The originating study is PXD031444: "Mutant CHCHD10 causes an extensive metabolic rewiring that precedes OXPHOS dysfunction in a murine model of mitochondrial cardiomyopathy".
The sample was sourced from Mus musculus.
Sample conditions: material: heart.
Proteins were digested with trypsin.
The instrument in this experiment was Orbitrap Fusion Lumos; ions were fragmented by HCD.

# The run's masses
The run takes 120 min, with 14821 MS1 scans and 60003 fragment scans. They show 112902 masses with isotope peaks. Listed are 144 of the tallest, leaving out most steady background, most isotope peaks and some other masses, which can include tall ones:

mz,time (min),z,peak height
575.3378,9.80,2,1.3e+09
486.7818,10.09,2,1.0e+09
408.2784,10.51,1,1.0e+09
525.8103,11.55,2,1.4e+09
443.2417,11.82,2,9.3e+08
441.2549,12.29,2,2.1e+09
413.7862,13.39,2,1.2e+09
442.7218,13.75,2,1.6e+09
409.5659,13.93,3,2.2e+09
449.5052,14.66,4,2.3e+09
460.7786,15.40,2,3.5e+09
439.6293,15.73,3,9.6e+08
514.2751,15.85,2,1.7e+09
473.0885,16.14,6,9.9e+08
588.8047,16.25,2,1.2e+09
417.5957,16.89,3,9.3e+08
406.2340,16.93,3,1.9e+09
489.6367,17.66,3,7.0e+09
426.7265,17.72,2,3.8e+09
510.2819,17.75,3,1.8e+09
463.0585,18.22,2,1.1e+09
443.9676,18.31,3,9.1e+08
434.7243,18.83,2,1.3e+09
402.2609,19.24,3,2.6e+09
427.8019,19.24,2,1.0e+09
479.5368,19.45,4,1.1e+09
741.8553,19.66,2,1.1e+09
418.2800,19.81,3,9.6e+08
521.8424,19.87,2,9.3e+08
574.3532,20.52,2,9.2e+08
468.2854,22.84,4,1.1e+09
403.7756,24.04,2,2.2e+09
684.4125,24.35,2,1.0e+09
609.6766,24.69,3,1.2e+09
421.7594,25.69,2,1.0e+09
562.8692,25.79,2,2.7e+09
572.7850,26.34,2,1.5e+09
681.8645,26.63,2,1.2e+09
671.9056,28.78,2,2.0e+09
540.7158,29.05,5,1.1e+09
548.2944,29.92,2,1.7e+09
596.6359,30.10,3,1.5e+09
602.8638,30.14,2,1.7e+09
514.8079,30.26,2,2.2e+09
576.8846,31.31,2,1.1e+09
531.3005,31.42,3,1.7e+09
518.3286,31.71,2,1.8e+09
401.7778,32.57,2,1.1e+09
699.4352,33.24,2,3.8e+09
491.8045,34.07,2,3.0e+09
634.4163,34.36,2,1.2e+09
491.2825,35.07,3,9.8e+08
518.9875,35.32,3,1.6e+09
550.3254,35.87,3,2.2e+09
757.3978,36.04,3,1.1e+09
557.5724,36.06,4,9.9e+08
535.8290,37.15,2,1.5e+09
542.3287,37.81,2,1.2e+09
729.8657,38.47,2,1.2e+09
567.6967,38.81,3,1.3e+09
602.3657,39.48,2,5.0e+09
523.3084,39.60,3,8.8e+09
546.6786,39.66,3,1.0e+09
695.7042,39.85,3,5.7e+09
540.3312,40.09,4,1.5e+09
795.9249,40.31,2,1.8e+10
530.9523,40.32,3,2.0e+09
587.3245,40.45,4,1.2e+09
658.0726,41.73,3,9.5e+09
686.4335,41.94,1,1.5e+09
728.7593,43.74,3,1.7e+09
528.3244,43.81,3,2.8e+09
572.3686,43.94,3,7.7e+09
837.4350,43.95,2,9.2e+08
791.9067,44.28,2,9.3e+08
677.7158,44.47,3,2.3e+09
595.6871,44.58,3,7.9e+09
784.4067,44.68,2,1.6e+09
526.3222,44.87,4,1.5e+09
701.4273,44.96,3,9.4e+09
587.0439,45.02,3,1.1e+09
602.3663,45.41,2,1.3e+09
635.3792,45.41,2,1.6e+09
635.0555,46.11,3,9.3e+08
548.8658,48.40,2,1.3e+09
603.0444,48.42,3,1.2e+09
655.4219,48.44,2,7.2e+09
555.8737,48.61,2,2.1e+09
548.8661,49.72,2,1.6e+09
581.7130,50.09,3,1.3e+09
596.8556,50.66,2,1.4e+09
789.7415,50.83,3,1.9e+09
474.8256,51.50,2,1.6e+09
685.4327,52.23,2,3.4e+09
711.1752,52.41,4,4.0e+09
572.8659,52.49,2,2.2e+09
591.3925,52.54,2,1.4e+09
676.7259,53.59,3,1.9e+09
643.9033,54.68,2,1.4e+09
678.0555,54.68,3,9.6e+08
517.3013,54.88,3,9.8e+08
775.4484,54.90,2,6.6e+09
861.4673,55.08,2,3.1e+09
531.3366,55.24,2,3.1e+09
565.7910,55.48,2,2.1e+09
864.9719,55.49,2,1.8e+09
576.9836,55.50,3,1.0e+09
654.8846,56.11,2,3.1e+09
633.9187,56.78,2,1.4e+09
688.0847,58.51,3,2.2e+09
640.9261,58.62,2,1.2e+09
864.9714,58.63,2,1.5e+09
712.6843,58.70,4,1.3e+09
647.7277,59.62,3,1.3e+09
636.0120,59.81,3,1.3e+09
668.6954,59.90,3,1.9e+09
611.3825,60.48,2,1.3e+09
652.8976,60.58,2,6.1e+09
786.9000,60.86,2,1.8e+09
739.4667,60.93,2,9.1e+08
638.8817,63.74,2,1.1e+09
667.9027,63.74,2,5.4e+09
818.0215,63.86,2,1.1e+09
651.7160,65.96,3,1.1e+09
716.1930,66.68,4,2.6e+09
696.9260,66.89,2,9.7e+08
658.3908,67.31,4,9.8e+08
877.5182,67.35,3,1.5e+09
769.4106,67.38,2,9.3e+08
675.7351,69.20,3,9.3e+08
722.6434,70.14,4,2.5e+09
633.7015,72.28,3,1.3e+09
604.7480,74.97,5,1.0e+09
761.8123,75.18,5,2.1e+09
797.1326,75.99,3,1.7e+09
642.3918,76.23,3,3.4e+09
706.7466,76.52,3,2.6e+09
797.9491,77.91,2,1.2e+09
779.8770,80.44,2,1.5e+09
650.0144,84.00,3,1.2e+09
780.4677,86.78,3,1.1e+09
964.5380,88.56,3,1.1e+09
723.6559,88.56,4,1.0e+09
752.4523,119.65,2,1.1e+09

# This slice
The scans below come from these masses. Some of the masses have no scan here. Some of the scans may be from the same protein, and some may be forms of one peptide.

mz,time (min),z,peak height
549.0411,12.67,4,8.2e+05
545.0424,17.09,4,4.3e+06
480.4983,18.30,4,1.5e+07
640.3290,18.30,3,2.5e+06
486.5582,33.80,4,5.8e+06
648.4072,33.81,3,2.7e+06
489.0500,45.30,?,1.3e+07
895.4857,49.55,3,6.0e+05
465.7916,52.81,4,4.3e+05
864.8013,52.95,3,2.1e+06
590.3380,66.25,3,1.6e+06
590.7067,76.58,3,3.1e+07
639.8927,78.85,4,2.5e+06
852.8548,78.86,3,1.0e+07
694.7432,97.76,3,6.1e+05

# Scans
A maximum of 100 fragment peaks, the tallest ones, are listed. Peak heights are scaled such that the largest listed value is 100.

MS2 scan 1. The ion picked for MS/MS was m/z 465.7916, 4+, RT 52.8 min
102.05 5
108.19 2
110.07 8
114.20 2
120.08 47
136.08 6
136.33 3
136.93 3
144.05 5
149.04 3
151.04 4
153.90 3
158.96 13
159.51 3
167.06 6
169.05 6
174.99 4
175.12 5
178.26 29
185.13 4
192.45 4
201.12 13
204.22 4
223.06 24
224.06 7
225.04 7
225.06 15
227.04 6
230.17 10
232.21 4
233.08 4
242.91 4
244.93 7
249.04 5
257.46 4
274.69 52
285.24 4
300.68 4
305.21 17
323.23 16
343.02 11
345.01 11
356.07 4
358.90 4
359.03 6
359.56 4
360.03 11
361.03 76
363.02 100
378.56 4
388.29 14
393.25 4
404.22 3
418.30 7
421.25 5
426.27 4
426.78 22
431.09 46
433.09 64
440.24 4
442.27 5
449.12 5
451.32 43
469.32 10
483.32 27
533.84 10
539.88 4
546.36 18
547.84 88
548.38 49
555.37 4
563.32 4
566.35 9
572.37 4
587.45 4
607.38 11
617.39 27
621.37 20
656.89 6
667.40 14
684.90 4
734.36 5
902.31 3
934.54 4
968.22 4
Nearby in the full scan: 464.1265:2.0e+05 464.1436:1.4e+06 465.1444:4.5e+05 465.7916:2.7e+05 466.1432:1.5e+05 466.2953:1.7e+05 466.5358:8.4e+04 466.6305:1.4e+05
Annotated peaks: 451.32 -> y1 | 548.38 -> y2 | 274.69 -> y2++ | 426.78 -> b2++ | 483.32 -> b3++ | 547.84 -> b4++ | 621.37 -> b5++ | 656.89 -> b6++ | 102.05 -> imm E | 120.08 -> imm F | 305.21 -> tag ion
Top hit: [+304.2071]-DK[+304.2071]LEFAPK[+304.2071]
Match confidence: 98%
Protein: Small integral membrane protein 12 (Smim12, Q78RX3)

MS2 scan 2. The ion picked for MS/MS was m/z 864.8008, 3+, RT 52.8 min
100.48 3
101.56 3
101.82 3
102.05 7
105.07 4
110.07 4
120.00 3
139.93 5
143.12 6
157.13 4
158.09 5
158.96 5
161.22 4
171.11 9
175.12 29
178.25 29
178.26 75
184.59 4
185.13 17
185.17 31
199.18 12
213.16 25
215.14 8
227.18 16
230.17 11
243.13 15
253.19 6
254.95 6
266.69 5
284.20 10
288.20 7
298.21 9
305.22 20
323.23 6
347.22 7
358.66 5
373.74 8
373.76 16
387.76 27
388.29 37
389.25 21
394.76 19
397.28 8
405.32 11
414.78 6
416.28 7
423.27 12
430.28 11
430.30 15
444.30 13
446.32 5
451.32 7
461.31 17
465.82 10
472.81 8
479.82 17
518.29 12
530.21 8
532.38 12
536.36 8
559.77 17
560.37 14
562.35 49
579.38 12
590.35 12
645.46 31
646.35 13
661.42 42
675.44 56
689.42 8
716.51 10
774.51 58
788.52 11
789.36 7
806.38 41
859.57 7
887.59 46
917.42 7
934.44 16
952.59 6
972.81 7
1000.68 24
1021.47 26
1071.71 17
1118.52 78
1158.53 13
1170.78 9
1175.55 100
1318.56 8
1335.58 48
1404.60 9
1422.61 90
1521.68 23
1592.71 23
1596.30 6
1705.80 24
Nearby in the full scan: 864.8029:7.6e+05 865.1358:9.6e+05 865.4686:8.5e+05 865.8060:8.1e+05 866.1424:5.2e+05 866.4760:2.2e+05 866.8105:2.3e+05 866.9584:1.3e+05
Annotated peaks: 175.12 -> y1 | 288.20 -> y2 | 389.25 -> y3 | 518.29 -> y4 | 646.35 -> y5 | 806.38 -> y6 | 934.44 -> y7 | 1021.47 -> y8 | 1118.52 -> y9 | 559.77 -> y9++ | 1175.55 -> y10 | 1335.58 -> y11 | 1422.61 -> y12 | 1521.68 -> y13 | 1592.71 -> y14 | 1705.80 -> y15 | 213.16 -> b2 | 645.46 -> b3 | 774.51 -> b4 | 387.76 -> b4++ | 887.59 -> b5 | 444.30 -> b5++ | 1000.68 -> b6 | 1071.71 -> b7 | 536.36 -> b7++ | 1170.78 -> b8 | 158.09 -> y1-NH3 | 789.36 -> y6-NH3 | 917.42 -> y7-NH3 | 1158.53 -> y10-NH3 | 1318.56 -> y11-NH3 | 1404.60 -> y12-H2O | 185.17 -> a2 | 143.12 -> int. AV-CO | 157.13 -> int. IA-CO | 171.11 -> int. AV | 185.13 -> int. IA | 199.18 -> int. II-CO | 215.14 -> int. TI | 227.18 -> int. II | 243.13 -> int. EI | 284.20 -> int. IAV | 298.21 -> int. IIA | 397.28 -> int. IIAV | 532.38 -> int. VK[+304.2071] | 562.35 -> int. K[+304.2071]E | 661.42 -> int. VK[+304.2071]E | 675.44 -> int. K[+304.2071]EI | 788.52 -> int. K[+304.2071]EII | 102.05 -> imm E | 305.22 -> tag ion
Top hit: LVK[+304.2071]EIIAVSC[+57.0215]GPSQC[+57.0215]QETIR
Match confidence: 99%
Protein: Electron transfer flavoprotein subunit beta (Etfb, Q9DCW4)

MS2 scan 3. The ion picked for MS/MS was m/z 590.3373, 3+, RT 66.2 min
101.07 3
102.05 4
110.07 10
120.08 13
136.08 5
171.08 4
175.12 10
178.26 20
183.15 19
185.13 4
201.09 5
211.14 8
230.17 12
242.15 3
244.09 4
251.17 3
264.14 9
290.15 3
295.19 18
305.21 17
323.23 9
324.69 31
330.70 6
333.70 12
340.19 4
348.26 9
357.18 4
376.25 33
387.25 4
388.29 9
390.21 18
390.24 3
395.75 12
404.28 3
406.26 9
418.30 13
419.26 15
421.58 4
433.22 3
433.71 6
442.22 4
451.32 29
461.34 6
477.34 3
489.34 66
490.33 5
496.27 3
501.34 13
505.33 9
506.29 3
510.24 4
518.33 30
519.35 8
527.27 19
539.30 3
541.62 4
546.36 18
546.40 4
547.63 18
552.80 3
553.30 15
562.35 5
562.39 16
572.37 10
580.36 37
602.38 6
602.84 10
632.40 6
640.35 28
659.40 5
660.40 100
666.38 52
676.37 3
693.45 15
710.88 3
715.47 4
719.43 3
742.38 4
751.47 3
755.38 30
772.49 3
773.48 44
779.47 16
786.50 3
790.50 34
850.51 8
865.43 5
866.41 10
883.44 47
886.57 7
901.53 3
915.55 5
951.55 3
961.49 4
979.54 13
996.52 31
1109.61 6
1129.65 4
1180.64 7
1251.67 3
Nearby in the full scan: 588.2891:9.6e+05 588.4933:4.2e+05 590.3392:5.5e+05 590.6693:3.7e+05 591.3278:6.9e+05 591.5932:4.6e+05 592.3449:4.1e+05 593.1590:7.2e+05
Annotated peaks: 175.12 -> y1 | 390.21 -> y3 | 527.27 -> y4 | 264.14 -> y4++ | 640.35 -> y5 | 755.38 -> y6 | 883.44 -> y7 | 442.22 -> y7++ | 996.52 -> y8 | 1109.61 -> y9 | 1180.64 -> y10 | 1251.67 -> y11 | 419.26 -> b1 | 518.33 -> b2 | 660.40 -> b4 | 773.48 -> b5 | 886.57 -> b6 | 1129.65 -> b8 | 510.24 -> y4-NH3 | 865.43 -> y7-H2O | 866.41 -> y7-NH3 | 433.22 -> y7-H2O++ | 433.71 -> y7-NH3++ | 490.33 -> a2 | 632.40 -> a4 | 242.15 -> int. VAA | 357.18 -> int. IQD | 101.07 -> imm Q | 110.07 -> imm H | 305.21 -> tag ion
Top hit: [+304.2071]-NVAAIIQDIHSQR
Match confidence: 99%
Protein: RNA-binding protein 20 (Rbm20, Q3UQS8)

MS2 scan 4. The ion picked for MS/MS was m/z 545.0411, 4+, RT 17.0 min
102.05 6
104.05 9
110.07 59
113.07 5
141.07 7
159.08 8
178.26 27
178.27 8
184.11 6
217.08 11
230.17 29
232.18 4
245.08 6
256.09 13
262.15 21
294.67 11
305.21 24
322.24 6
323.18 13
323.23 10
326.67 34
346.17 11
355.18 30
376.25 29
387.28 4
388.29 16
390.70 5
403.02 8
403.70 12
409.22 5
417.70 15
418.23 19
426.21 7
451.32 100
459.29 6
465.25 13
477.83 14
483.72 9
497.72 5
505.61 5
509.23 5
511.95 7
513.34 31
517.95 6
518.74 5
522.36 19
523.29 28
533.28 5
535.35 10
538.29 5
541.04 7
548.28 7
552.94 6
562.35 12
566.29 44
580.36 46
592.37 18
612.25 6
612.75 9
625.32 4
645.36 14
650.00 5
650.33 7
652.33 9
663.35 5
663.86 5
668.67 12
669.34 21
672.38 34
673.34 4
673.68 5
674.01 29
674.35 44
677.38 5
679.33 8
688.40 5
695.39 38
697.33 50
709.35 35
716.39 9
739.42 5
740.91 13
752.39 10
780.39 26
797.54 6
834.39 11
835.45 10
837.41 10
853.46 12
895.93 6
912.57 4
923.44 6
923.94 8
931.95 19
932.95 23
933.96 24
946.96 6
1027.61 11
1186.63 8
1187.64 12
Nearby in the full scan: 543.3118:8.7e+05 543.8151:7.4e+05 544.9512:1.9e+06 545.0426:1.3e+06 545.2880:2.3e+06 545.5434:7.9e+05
Annotated peaks: 451.32 -> y1 | 522.36 -> y2 | 477.83 -> y3++ | 535.35 -> y4++ | 592.37 -> y5++ | 672.38 -> y6++ | 740.91 -> y7++ | 465.25 -> b1 | 566.29 -> b2 | 697.33 -> b3 | 834.39 -> b4 | 417.70 -> b4++ | 497.72 -> b5++ | 612.25 -> b7++ | 548.28 -> b2-H2O | 679.33 -> b3-H2O | 538.29 -> a2 | 669.34 -> a3 | 104.05 -> imm M | 110.07 -> imm H | 305.21 -> tag ion
Top hit: [+304.2071]-C[+57.0215]TMHC[+57.0215]NDK[+304.2071]AK[+304.2071]
Match confidence: 99%
Protein: Protein FAM136A (Fam136a, Q9CR98)

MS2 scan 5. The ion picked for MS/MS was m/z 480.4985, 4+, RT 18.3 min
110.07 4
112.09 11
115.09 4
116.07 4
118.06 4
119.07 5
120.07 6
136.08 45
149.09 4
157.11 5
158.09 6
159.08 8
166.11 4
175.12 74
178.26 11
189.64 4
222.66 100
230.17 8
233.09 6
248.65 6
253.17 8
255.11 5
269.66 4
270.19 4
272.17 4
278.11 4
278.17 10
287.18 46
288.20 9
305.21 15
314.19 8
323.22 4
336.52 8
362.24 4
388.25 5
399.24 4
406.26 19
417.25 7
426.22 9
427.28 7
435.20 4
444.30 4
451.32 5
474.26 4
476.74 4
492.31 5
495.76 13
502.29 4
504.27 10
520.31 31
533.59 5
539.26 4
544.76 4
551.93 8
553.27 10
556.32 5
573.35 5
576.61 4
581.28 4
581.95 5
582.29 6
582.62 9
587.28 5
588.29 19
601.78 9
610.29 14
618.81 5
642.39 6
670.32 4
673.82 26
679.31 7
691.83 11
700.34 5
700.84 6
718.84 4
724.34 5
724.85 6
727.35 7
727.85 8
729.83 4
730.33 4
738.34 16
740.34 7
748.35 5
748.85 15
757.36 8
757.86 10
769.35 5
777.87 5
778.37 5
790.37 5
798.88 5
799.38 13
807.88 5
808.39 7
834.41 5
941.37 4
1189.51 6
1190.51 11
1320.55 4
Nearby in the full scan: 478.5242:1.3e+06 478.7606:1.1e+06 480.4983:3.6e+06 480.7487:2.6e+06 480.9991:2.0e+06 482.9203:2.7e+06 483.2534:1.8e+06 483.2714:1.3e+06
Annotated peaks: 175.12 -> y1 | 166.11 -> y2++ | 444.30 -> y3 | 222.66 -> y3++ | 573.35 -> y4 | 287.18 -> y4++ | 426.22 -> y6++ | 504.27 -> y7++ | 336.52 -> y7+++ | 618.81 -> y9++ | 700.34 -> y10++ | 757.36 -> y11++ | 406.26 -> b1 | 520.31 -> b2 | 673.82 -> b8++ | 738.34 -> b9++ | 582.29 -> b11+++ | 157.11 -> y1-H2O | 158.09 -> y1-NH3 | 314.19 -> y2-NH3 | 427.28 -> y3-NH3 | 556.32 -> y4-NH3 | 278.17 -> y4-H2O++ | 834.41 -> y6-NH3 | 495.76 -> y7-NH3++ | 553.27 -> y8-NH3++ | 610.29 -> y9-NH3++ | 691.83 -> y10-NH3++ | 748.35 -> y11-H2O++ | 748.85 -> y11-NH3++ | 502.29 -> b2-H2O | 729.83 -> b9-NH3++ | 492.31 -> a2 | 270.19 -> int. IR | 278.11 -> int. NY | 399.24 -> int. EIR | 435.20 -> int. DRY | 112.09 -> imm R-NH3 | 136.08 -> imm Y | 305.21 -> tag ion | 700.84 -> y10++ isotope | 730.33 -> b9-NH3++ isotope | 757.86 -> y11++ isotope
Top hit: [+304.2071]-TNYNDRYDEIRR
Match confidence: 99%
Protein: Large ribosomal subunit protein eL8 (Rpl7a, P12970)

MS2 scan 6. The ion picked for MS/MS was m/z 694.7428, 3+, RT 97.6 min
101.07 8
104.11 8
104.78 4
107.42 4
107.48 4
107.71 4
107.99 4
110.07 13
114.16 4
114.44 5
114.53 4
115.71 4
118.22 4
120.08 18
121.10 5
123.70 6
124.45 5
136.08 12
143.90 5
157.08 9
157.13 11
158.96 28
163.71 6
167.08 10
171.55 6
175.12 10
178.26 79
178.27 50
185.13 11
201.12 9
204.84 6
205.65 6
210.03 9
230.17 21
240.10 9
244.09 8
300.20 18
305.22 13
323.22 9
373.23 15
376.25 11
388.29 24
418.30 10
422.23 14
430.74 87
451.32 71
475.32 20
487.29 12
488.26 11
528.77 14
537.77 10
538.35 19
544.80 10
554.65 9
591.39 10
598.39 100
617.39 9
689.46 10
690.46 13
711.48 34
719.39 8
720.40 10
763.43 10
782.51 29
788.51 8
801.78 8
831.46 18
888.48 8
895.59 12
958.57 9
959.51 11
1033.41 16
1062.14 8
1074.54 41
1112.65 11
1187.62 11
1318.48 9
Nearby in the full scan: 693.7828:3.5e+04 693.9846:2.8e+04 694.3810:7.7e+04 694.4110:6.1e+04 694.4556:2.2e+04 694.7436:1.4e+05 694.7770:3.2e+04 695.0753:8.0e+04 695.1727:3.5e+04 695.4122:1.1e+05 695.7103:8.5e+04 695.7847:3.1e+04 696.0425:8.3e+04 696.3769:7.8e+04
Annotated peaks: 451.32 -> y1 | 598.39 -> y2 | 711.48 -> y3 | 782.51 -> y4 | 895.59 -> y5 | 831.46 -> b5 | 959.51 -> b6 | 1074.54 -> b7 | 537.77 -> b7++ | 1187.62 -> b8 | 617.39 -> y8-H2O++ | 528.77 -> b7-H2O++ | 763.43 -> int. SK[+304.2071]QD | 101.07 -> imm Q | 120.08 -> imm F | 305.22 -> tag ion
Top hit: [+42.0106]-GDPSK[+304.2071]QDILAIFK[+304.2071]
Match confidence: 99%
Protein: ADP-ribosylation factor GTPase-activating protein 3 (Arfgap3, Q9D8S3)

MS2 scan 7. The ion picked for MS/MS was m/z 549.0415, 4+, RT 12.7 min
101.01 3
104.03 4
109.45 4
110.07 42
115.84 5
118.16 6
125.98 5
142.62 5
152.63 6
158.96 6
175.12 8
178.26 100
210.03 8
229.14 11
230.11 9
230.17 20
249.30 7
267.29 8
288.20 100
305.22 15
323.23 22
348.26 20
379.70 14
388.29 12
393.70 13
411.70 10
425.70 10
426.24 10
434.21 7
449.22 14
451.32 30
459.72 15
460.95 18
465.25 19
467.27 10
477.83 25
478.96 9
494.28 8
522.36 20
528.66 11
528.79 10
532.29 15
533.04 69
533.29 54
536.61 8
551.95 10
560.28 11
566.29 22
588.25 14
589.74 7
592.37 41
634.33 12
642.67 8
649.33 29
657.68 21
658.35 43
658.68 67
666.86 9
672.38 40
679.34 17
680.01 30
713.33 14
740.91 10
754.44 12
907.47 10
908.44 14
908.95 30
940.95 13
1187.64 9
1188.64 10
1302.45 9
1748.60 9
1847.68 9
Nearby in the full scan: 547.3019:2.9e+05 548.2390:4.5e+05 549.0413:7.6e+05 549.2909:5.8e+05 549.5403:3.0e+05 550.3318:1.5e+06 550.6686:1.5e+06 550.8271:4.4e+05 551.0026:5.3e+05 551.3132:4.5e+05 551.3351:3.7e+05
Relative to scan 4, this peptide measures about 16.00 Da heavier. Recurring here: that scan's b1, b2, y1, y2, y3++, y5++, y6++ and y7++. Moved by the same mass, divided by the ion's charge: scan 4's b3 to 713.33, b4++ to 425.70.
Annotated peaks: 451.32 -> y1 | 522.36 -> y2 | 477.83 -> y3++ | 592.37 -> y5++ | 672.38 -> y6++ | 740.91 -> y7++ | 494.28 -> y7+++ | 465.25 -> b1 | 566.29 -> b2 | 713.33 -> b3 | 425.70 -> b4++ | 649.33 -> b3-CH4SO | 533.04 -> prec-CH4SO++++ | 110.07 -> imm H | 305.22 -> tag ion | 533.29 -> prec-CH4SO++++ isotope
Top hit: [+304.2071]-C[+57.0215]TM[+15.9949]HC[+57.0215]NDK[+304.2071]AK[+304.2071]
Match confidence: 99%
Protein: Protein FAM136A (Fam136a, Q9CR98)

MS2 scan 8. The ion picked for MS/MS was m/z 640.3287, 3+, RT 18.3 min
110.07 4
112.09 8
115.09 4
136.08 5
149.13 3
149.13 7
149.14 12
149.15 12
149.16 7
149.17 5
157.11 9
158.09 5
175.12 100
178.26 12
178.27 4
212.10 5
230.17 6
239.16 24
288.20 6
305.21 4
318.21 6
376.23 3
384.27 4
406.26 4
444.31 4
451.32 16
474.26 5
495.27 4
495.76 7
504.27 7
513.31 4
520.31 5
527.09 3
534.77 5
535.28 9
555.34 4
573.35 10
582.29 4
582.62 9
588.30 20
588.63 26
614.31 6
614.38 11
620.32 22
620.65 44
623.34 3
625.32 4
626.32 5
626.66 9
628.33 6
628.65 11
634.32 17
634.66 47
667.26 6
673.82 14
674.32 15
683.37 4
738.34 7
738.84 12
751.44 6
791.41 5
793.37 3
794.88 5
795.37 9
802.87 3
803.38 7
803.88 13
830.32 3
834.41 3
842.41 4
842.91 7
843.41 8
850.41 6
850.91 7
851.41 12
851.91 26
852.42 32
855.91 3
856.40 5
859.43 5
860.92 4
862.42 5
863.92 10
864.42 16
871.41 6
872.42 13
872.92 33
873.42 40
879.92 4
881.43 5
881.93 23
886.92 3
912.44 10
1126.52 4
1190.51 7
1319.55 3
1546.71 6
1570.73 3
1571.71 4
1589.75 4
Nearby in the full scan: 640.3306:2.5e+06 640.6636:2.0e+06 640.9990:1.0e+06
Same neutral mass as scan 5, in a different charge state and at about the same time. The peaks in common include scan 5's b1, b2, b8++, b9++, y1, y3, y4 and y7++.
Annotated peaks: 175.12 -> y1 | 444.31 -> y3 | 573.35 -> y4 | 504.27 -> y7++ | 406.26 -> b1 | 520.31 -> b2 | 683.37 -> b3 | 912.44 -> b5 | 534.77 -> b6++ | 673.82 -> b8++ | 738.34 -> b9++ | 794.88 -> b10++ | 157.11 -> y1-H2O | 158.09 -> y1-NH3 | 555.34 -> y4-H2O | 834.41 -> y6-NH3 | 495.27 -> y7-H2O++ | 495.76 -> y7-NH3++ | 863.92 -> b11-H2O++ | 864.42 -> b11-NH3++ | 634.32 -> prec-H2O+++ | 634.66 -> prec-NH3+++ | 112.09 -> imm R-NH3 | 136.08 -> imm Y | 305.21 -> tag ion | 674.32 -> b8++ isotope | 738.84 -> b9++ isotope
Top hit: [+304.2071]-TNYNDRYDEIRR
Match confidence: 99%
Protein: Large ribosomal subunit protein eL8 (Rpl7a, P12970)

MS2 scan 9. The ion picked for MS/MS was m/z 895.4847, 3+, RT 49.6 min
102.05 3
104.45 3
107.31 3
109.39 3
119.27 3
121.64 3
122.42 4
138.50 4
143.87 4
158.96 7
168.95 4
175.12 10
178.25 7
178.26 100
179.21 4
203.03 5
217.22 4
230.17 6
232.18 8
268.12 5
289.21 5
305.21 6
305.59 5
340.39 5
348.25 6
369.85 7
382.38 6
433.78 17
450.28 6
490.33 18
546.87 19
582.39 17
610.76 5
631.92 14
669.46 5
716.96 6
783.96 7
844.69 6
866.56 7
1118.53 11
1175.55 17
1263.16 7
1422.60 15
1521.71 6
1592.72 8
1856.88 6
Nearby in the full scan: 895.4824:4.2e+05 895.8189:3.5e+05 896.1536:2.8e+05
Compared with scan 2, the neutral mass is about 92.05 Da heavier. Recurring here: that scan's y1, y9, y10, y12 and y14. Moved by the same mass, divided by the ion's charge: scan 2's b4 to 866.56 (b2 here), b4++ to 433.78 (b2++ here), b5++ to 490.33 (b3++ here), b7++ to 582.39 (b5++ here).
Annotated peaks: 175.12 -> y1 | 1118.53 -> y9 | 1175.55 -> y10 | 1422.60 -> y12 | 1592.72 -> y14 | 866.56 -> b2 | 433.78 -> b2++ | 490.33 -> b3++ | 546.87 -> b4++ | 582.39 -> b5++ | 631.92 -> b6++ | 783.96 -> b9++ | 305.21 -> tag ion
Top hit: [+304.2071]-K[+304.2071]EIIAVSC[+57.0215]GPSQC[+57.0215]QETIR
Match confidence: 90%
Protein: Electron transfer flavoprotein subunit beta (Etfb, Q9DCW4)

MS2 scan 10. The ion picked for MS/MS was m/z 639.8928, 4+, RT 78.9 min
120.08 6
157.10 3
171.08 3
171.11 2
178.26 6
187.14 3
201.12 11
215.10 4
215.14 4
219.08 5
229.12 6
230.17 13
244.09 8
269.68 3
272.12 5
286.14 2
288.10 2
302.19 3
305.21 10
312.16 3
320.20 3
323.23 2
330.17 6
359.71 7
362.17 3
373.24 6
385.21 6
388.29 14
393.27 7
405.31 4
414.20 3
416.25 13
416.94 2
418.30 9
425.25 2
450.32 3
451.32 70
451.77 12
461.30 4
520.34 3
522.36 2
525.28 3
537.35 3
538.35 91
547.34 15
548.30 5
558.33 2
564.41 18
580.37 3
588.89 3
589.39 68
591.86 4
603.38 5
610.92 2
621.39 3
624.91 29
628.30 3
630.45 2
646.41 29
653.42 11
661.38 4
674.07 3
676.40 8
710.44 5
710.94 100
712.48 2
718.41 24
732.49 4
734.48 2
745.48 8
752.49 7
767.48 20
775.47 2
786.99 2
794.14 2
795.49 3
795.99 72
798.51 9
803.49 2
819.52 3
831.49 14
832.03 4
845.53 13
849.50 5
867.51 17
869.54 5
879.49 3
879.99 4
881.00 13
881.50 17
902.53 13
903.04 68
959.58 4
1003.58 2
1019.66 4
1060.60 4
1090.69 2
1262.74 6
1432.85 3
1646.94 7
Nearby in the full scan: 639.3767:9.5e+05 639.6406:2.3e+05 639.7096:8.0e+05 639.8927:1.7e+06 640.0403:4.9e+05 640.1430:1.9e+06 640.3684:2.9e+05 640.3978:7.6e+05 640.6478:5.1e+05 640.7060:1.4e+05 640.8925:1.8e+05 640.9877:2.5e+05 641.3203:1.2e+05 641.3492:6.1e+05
Annotated peaks: 451.32 -> y1 | 538.35 -> y2 | 269.68 -> y2++ | 320.20 -> y3++ | 752.49 -> y4 | 867.51 -> y5 | 418.30 -> b1 | 547.34 -> b2 | 646.41 -> b3 | 745.48 -> b4 | 589.39 -> b5++ | 624.91 -> b6++ | 653.42 -> b7++ | 710.94 -> b8++ | 767.48 -> b9++ | 795.99 -> b10++ | 845.53 -> b11++ | 903.04 -> b12++ | 959.58 -> b13++ | 520.34 -> y2-H2O | 621.39 -> y3-H2O | 734.48 -> y4-H2O | 849.50 -> y5-H2O | 425.25 -> y5-H2O++ | 786.99 -> b10-H2O++ | 157.10 -> int. GV | 171.11 -> int. LG | 187.14 -> int. LT-CO | 201.12 -> int. EV-CO | 215.10 -> int. VD | 215.14 -> int. LT | 229.12 -> int. EV | 244.09 -> int. AGD | 272.12 -> int. GVD | 286.14 -> int. GDL | 312.16 -> int. DLT-H2O | 330.17 -> int. DLT | 385.21 -> int. DLGV | 676.40 -> int. K[+304.2071]AGD | 305.21 -> tag ion
Top hit: [+304.2071]-IEVVK[+304.2071]AGDLGVDLTSK[+304.2071]
Match confidence: 99%
Protein: Electron transfer flavoprotein subunit beta (Etfb, Q9DCW4)
Likely interfering peptide: [+304.2071]-GGELGLAM[+15.9949]ASFLK[+304.2071]/3 at m/z 640.04, with 548.30 -> b3 | 564.41 -> y2 | 661.38 -> b4 | 718.41 -> b5 | 798.51 -> y4 | 831.49 -> b6 | 869.54 -> y5 | 902.53 -> b7

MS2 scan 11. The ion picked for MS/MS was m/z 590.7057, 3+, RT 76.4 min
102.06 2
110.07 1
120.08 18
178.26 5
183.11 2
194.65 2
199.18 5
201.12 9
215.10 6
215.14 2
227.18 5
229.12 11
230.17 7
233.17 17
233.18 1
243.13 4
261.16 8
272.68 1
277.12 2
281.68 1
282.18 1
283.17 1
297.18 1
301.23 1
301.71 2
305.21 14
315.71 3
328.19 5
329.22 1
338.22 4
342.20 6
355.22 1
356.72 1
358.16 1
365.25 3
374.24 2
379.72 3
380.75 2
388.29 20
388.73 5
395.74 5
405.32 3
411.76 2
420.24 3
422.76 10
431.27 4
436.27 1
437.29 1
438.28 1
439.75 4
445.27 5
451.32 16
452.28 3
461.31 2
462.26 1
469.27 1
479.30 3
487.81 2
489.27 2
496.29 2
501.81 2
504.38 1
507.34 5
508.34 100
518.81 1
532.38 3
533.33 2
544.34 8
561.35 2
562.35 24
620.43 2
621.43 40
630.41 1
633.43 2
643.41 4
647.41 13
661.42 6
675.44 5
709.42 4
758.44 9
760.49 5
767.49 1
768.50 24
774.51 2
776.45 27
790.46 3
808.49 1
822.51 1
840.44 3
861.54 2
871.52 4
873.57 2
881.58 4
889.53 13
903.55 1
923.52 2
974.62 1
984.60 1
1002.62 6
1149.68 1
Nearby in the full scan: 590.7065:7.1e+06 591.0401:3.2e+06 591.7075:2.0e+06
Annotated peaks: 451.32 -> y1 | 508.34 -> y2 | 621.43 -> y3 | 768.50 -> y4 | 881.58 -> y5 | 562.35 -> b2 | 281.68 -> b2++ | 661.42 -> b3 | 776.45 -> b4 | 388.73 -> b4++ | 889.53 -> b5 | 445.27 -> b5++ | 1002.62 -> b6 | 501.81 -> b6++ | 1149.68 -> b7 | 544.34 -> b2-H2O | 272.68 -> b2-H2O++ | 643.41 -> b3-H2O | 758.44 -> b4-H2O | 379.72 -> b4-H2O++ | 871.52 -> b5-H2O | 436.27 -> b5-H2O++ | 984.60 -> b6-H2O | 102.06 -> a1 | 633.43 -> a3 | 861.54 -> a5 | 974.62 -> a6 | 199.18 -> int. LL-CO | 201.12 -> int. DL-CO | 215.10 -> int. VD | 227.18 -> int. LL | 229.12 -> int. DL | 233.17 -> int. LF-CO | 261.16 -> int. LF | 328.19 -> int. VDL | 342.20 -> int. DLL | 374.24 -> int. LLF | 489.27 -> int. DLLF | 504.38 -> int. K[+304.2071]V-CO | 532.38 -> int. K[+304.2071]V | 647.41 -> int. K[+304.2071]VD | 760.49 -> int. K[+304.2071]VDL | 120.08 -> imm F | 305.21 -> tag ion
Top hit: EK[+304.2071]VDLLFLGK[+304.2071]
Match confidence: 99%
Protein: Electron transfer flavoprotein subunit beta (Etfb, Q9DCW4)

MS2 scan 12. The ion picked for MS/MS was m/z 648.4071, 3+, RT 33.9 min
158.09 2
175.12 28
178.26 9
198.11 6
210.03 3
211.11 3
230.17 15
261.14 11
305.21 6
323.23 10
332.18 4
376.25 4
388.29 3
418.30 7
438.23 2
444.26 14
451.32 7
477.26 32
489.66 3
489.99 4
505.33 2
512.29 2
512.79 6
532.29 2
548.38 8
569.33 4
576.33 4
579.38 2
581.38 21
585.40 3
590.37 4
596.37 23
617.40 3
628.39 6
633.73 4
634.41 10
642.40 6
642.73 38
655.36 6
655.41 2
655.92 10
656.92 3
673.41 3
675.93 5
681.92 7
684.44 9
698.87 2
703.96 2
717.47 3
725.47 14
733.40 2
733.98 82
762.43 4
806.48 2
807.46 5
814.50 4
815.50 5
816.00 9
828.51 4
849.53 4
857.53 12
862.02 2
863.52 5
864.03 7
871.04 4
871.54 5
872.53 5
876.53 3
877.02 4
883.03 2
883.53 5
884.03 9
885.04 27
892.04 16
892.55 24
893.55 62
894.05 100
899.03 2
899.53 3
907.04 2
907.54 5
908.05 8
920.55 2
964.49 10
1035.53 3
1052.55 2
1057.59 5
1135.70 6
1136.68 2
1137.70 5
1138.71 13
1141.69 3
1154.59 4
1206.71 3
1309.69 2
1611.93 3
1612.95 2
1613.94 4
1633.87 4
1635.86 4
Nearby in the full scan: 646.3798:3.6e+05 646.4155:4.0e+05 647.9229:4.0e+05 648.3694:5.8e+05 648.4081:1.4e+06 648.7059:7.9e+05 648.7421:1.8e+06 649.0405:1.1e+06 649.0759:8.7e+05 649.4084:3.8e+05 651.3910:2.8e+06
Annotated peaks: 175.12 -> y1 | 581.38 -> y5 | 585.40 -> y7++ | 684.44 -> y9++ | 733.98 -> y10++ | 489.66 -> y10+++ | 477.26 -> b2 | 576.33 -> b3 | 681.92 -> b7++ | 828.51 -> b10++ | 158.09 -> y1-NH3 | 675.93 -> y9-NH3++ | 725.47 -> y10-NH3++ | 673.41 -> b7-NH3++ | 642.40 -> prec-H2O+++ | 642.73 -> prec-NH3+++ | 305.21 -> tag ion | 489.99 -> y10+++ isotope
Top hit: [+304.2071]-GDVPTK[+304.2071]RPPVLR
Match confidence: 99%
Protein: Large ribosomal subunit protein eL8 (Rpl7a, P12970)

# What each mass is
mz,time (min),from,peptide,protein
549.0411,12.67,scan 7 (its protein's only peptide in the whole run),[+304.2071]-C[+57.0215]TM[+15.9949]HC[+57.0215]NDK[+304.2071]AK[+304.2071],Fam136a (rests on one peptide)
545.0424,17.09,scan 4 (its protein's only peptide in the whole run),[+304.2071]-C[+57.0215]TMHC[+57.0215]NDK[+304.2071]AK[+304.2071],Fam136a (rests on one peptide)
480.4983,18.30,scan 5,[+304.2071]-TNYNDRYDEIRR,Rpl7a
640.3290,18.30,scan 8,[+304.2071]-TNYNDRYDEIRR,Rpl7a
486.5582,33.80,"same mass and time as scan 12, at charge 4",[+304.2071]-GDVPTK[+304.2071]RPPVLR,Rpl7a
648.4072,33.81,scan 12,[+304.2071]-GDVPTK[+304.2071]RPPVLR,Rpl7a
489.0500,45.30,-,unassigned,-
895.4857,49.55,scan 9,[+304.2071]-K[+304.2071]EIIAVSC[+57.0215]GPSQC[+57.0215]QETIR,Etfb
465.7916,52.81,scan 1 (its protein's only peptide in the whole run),[+304.2071]-DK[+304.2071]LEFAPK[+304.2071],Smim12 (rests on one peptide)
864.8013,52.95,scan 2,LVK[+304.2071]EIIAVSC[+57.0215]GPSQC[+57.0215]QETIR,Etfb
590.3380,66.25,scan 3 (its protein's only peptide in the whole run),[+304.2071]-NVAAIIQDIHSQR,Rbm20 (rests on one peptide)
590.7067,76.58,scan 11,EK[+304.2071]VDLLFLGK[+304.2071],Etfb
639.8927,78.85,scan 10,[+304.2071]-IEVVK[+304.2071]AGDLGVDLTSK[+304.2071],Etfb
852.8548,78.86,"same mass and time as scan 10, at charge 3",[+304.2071]-IEVVK[+304.2071]AGDLGVDLTSK[+304.2071],Etfb
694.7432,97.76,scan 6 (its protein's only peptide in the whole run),[+42.0106]-GDPSK[+304.2071]QDILAIFK[+304.2071],Arfgap3 (rests on one peptide)

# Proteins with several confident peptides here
- Scans 2, 9, 10 and 11: 4 peptides of Electron transfer flavoprotein subunit beta (Etfb, Q9DCW4). These scans cover residues 57-76, 115-124 and 206-221 of its 255 residues.
- Scans 5, 8 and 12: 2 peptides of Large ribosomal subunit protein eL8 (Rpl7a, P12970). These scans cover residues 126-137 and 224-235 of its 266 residues.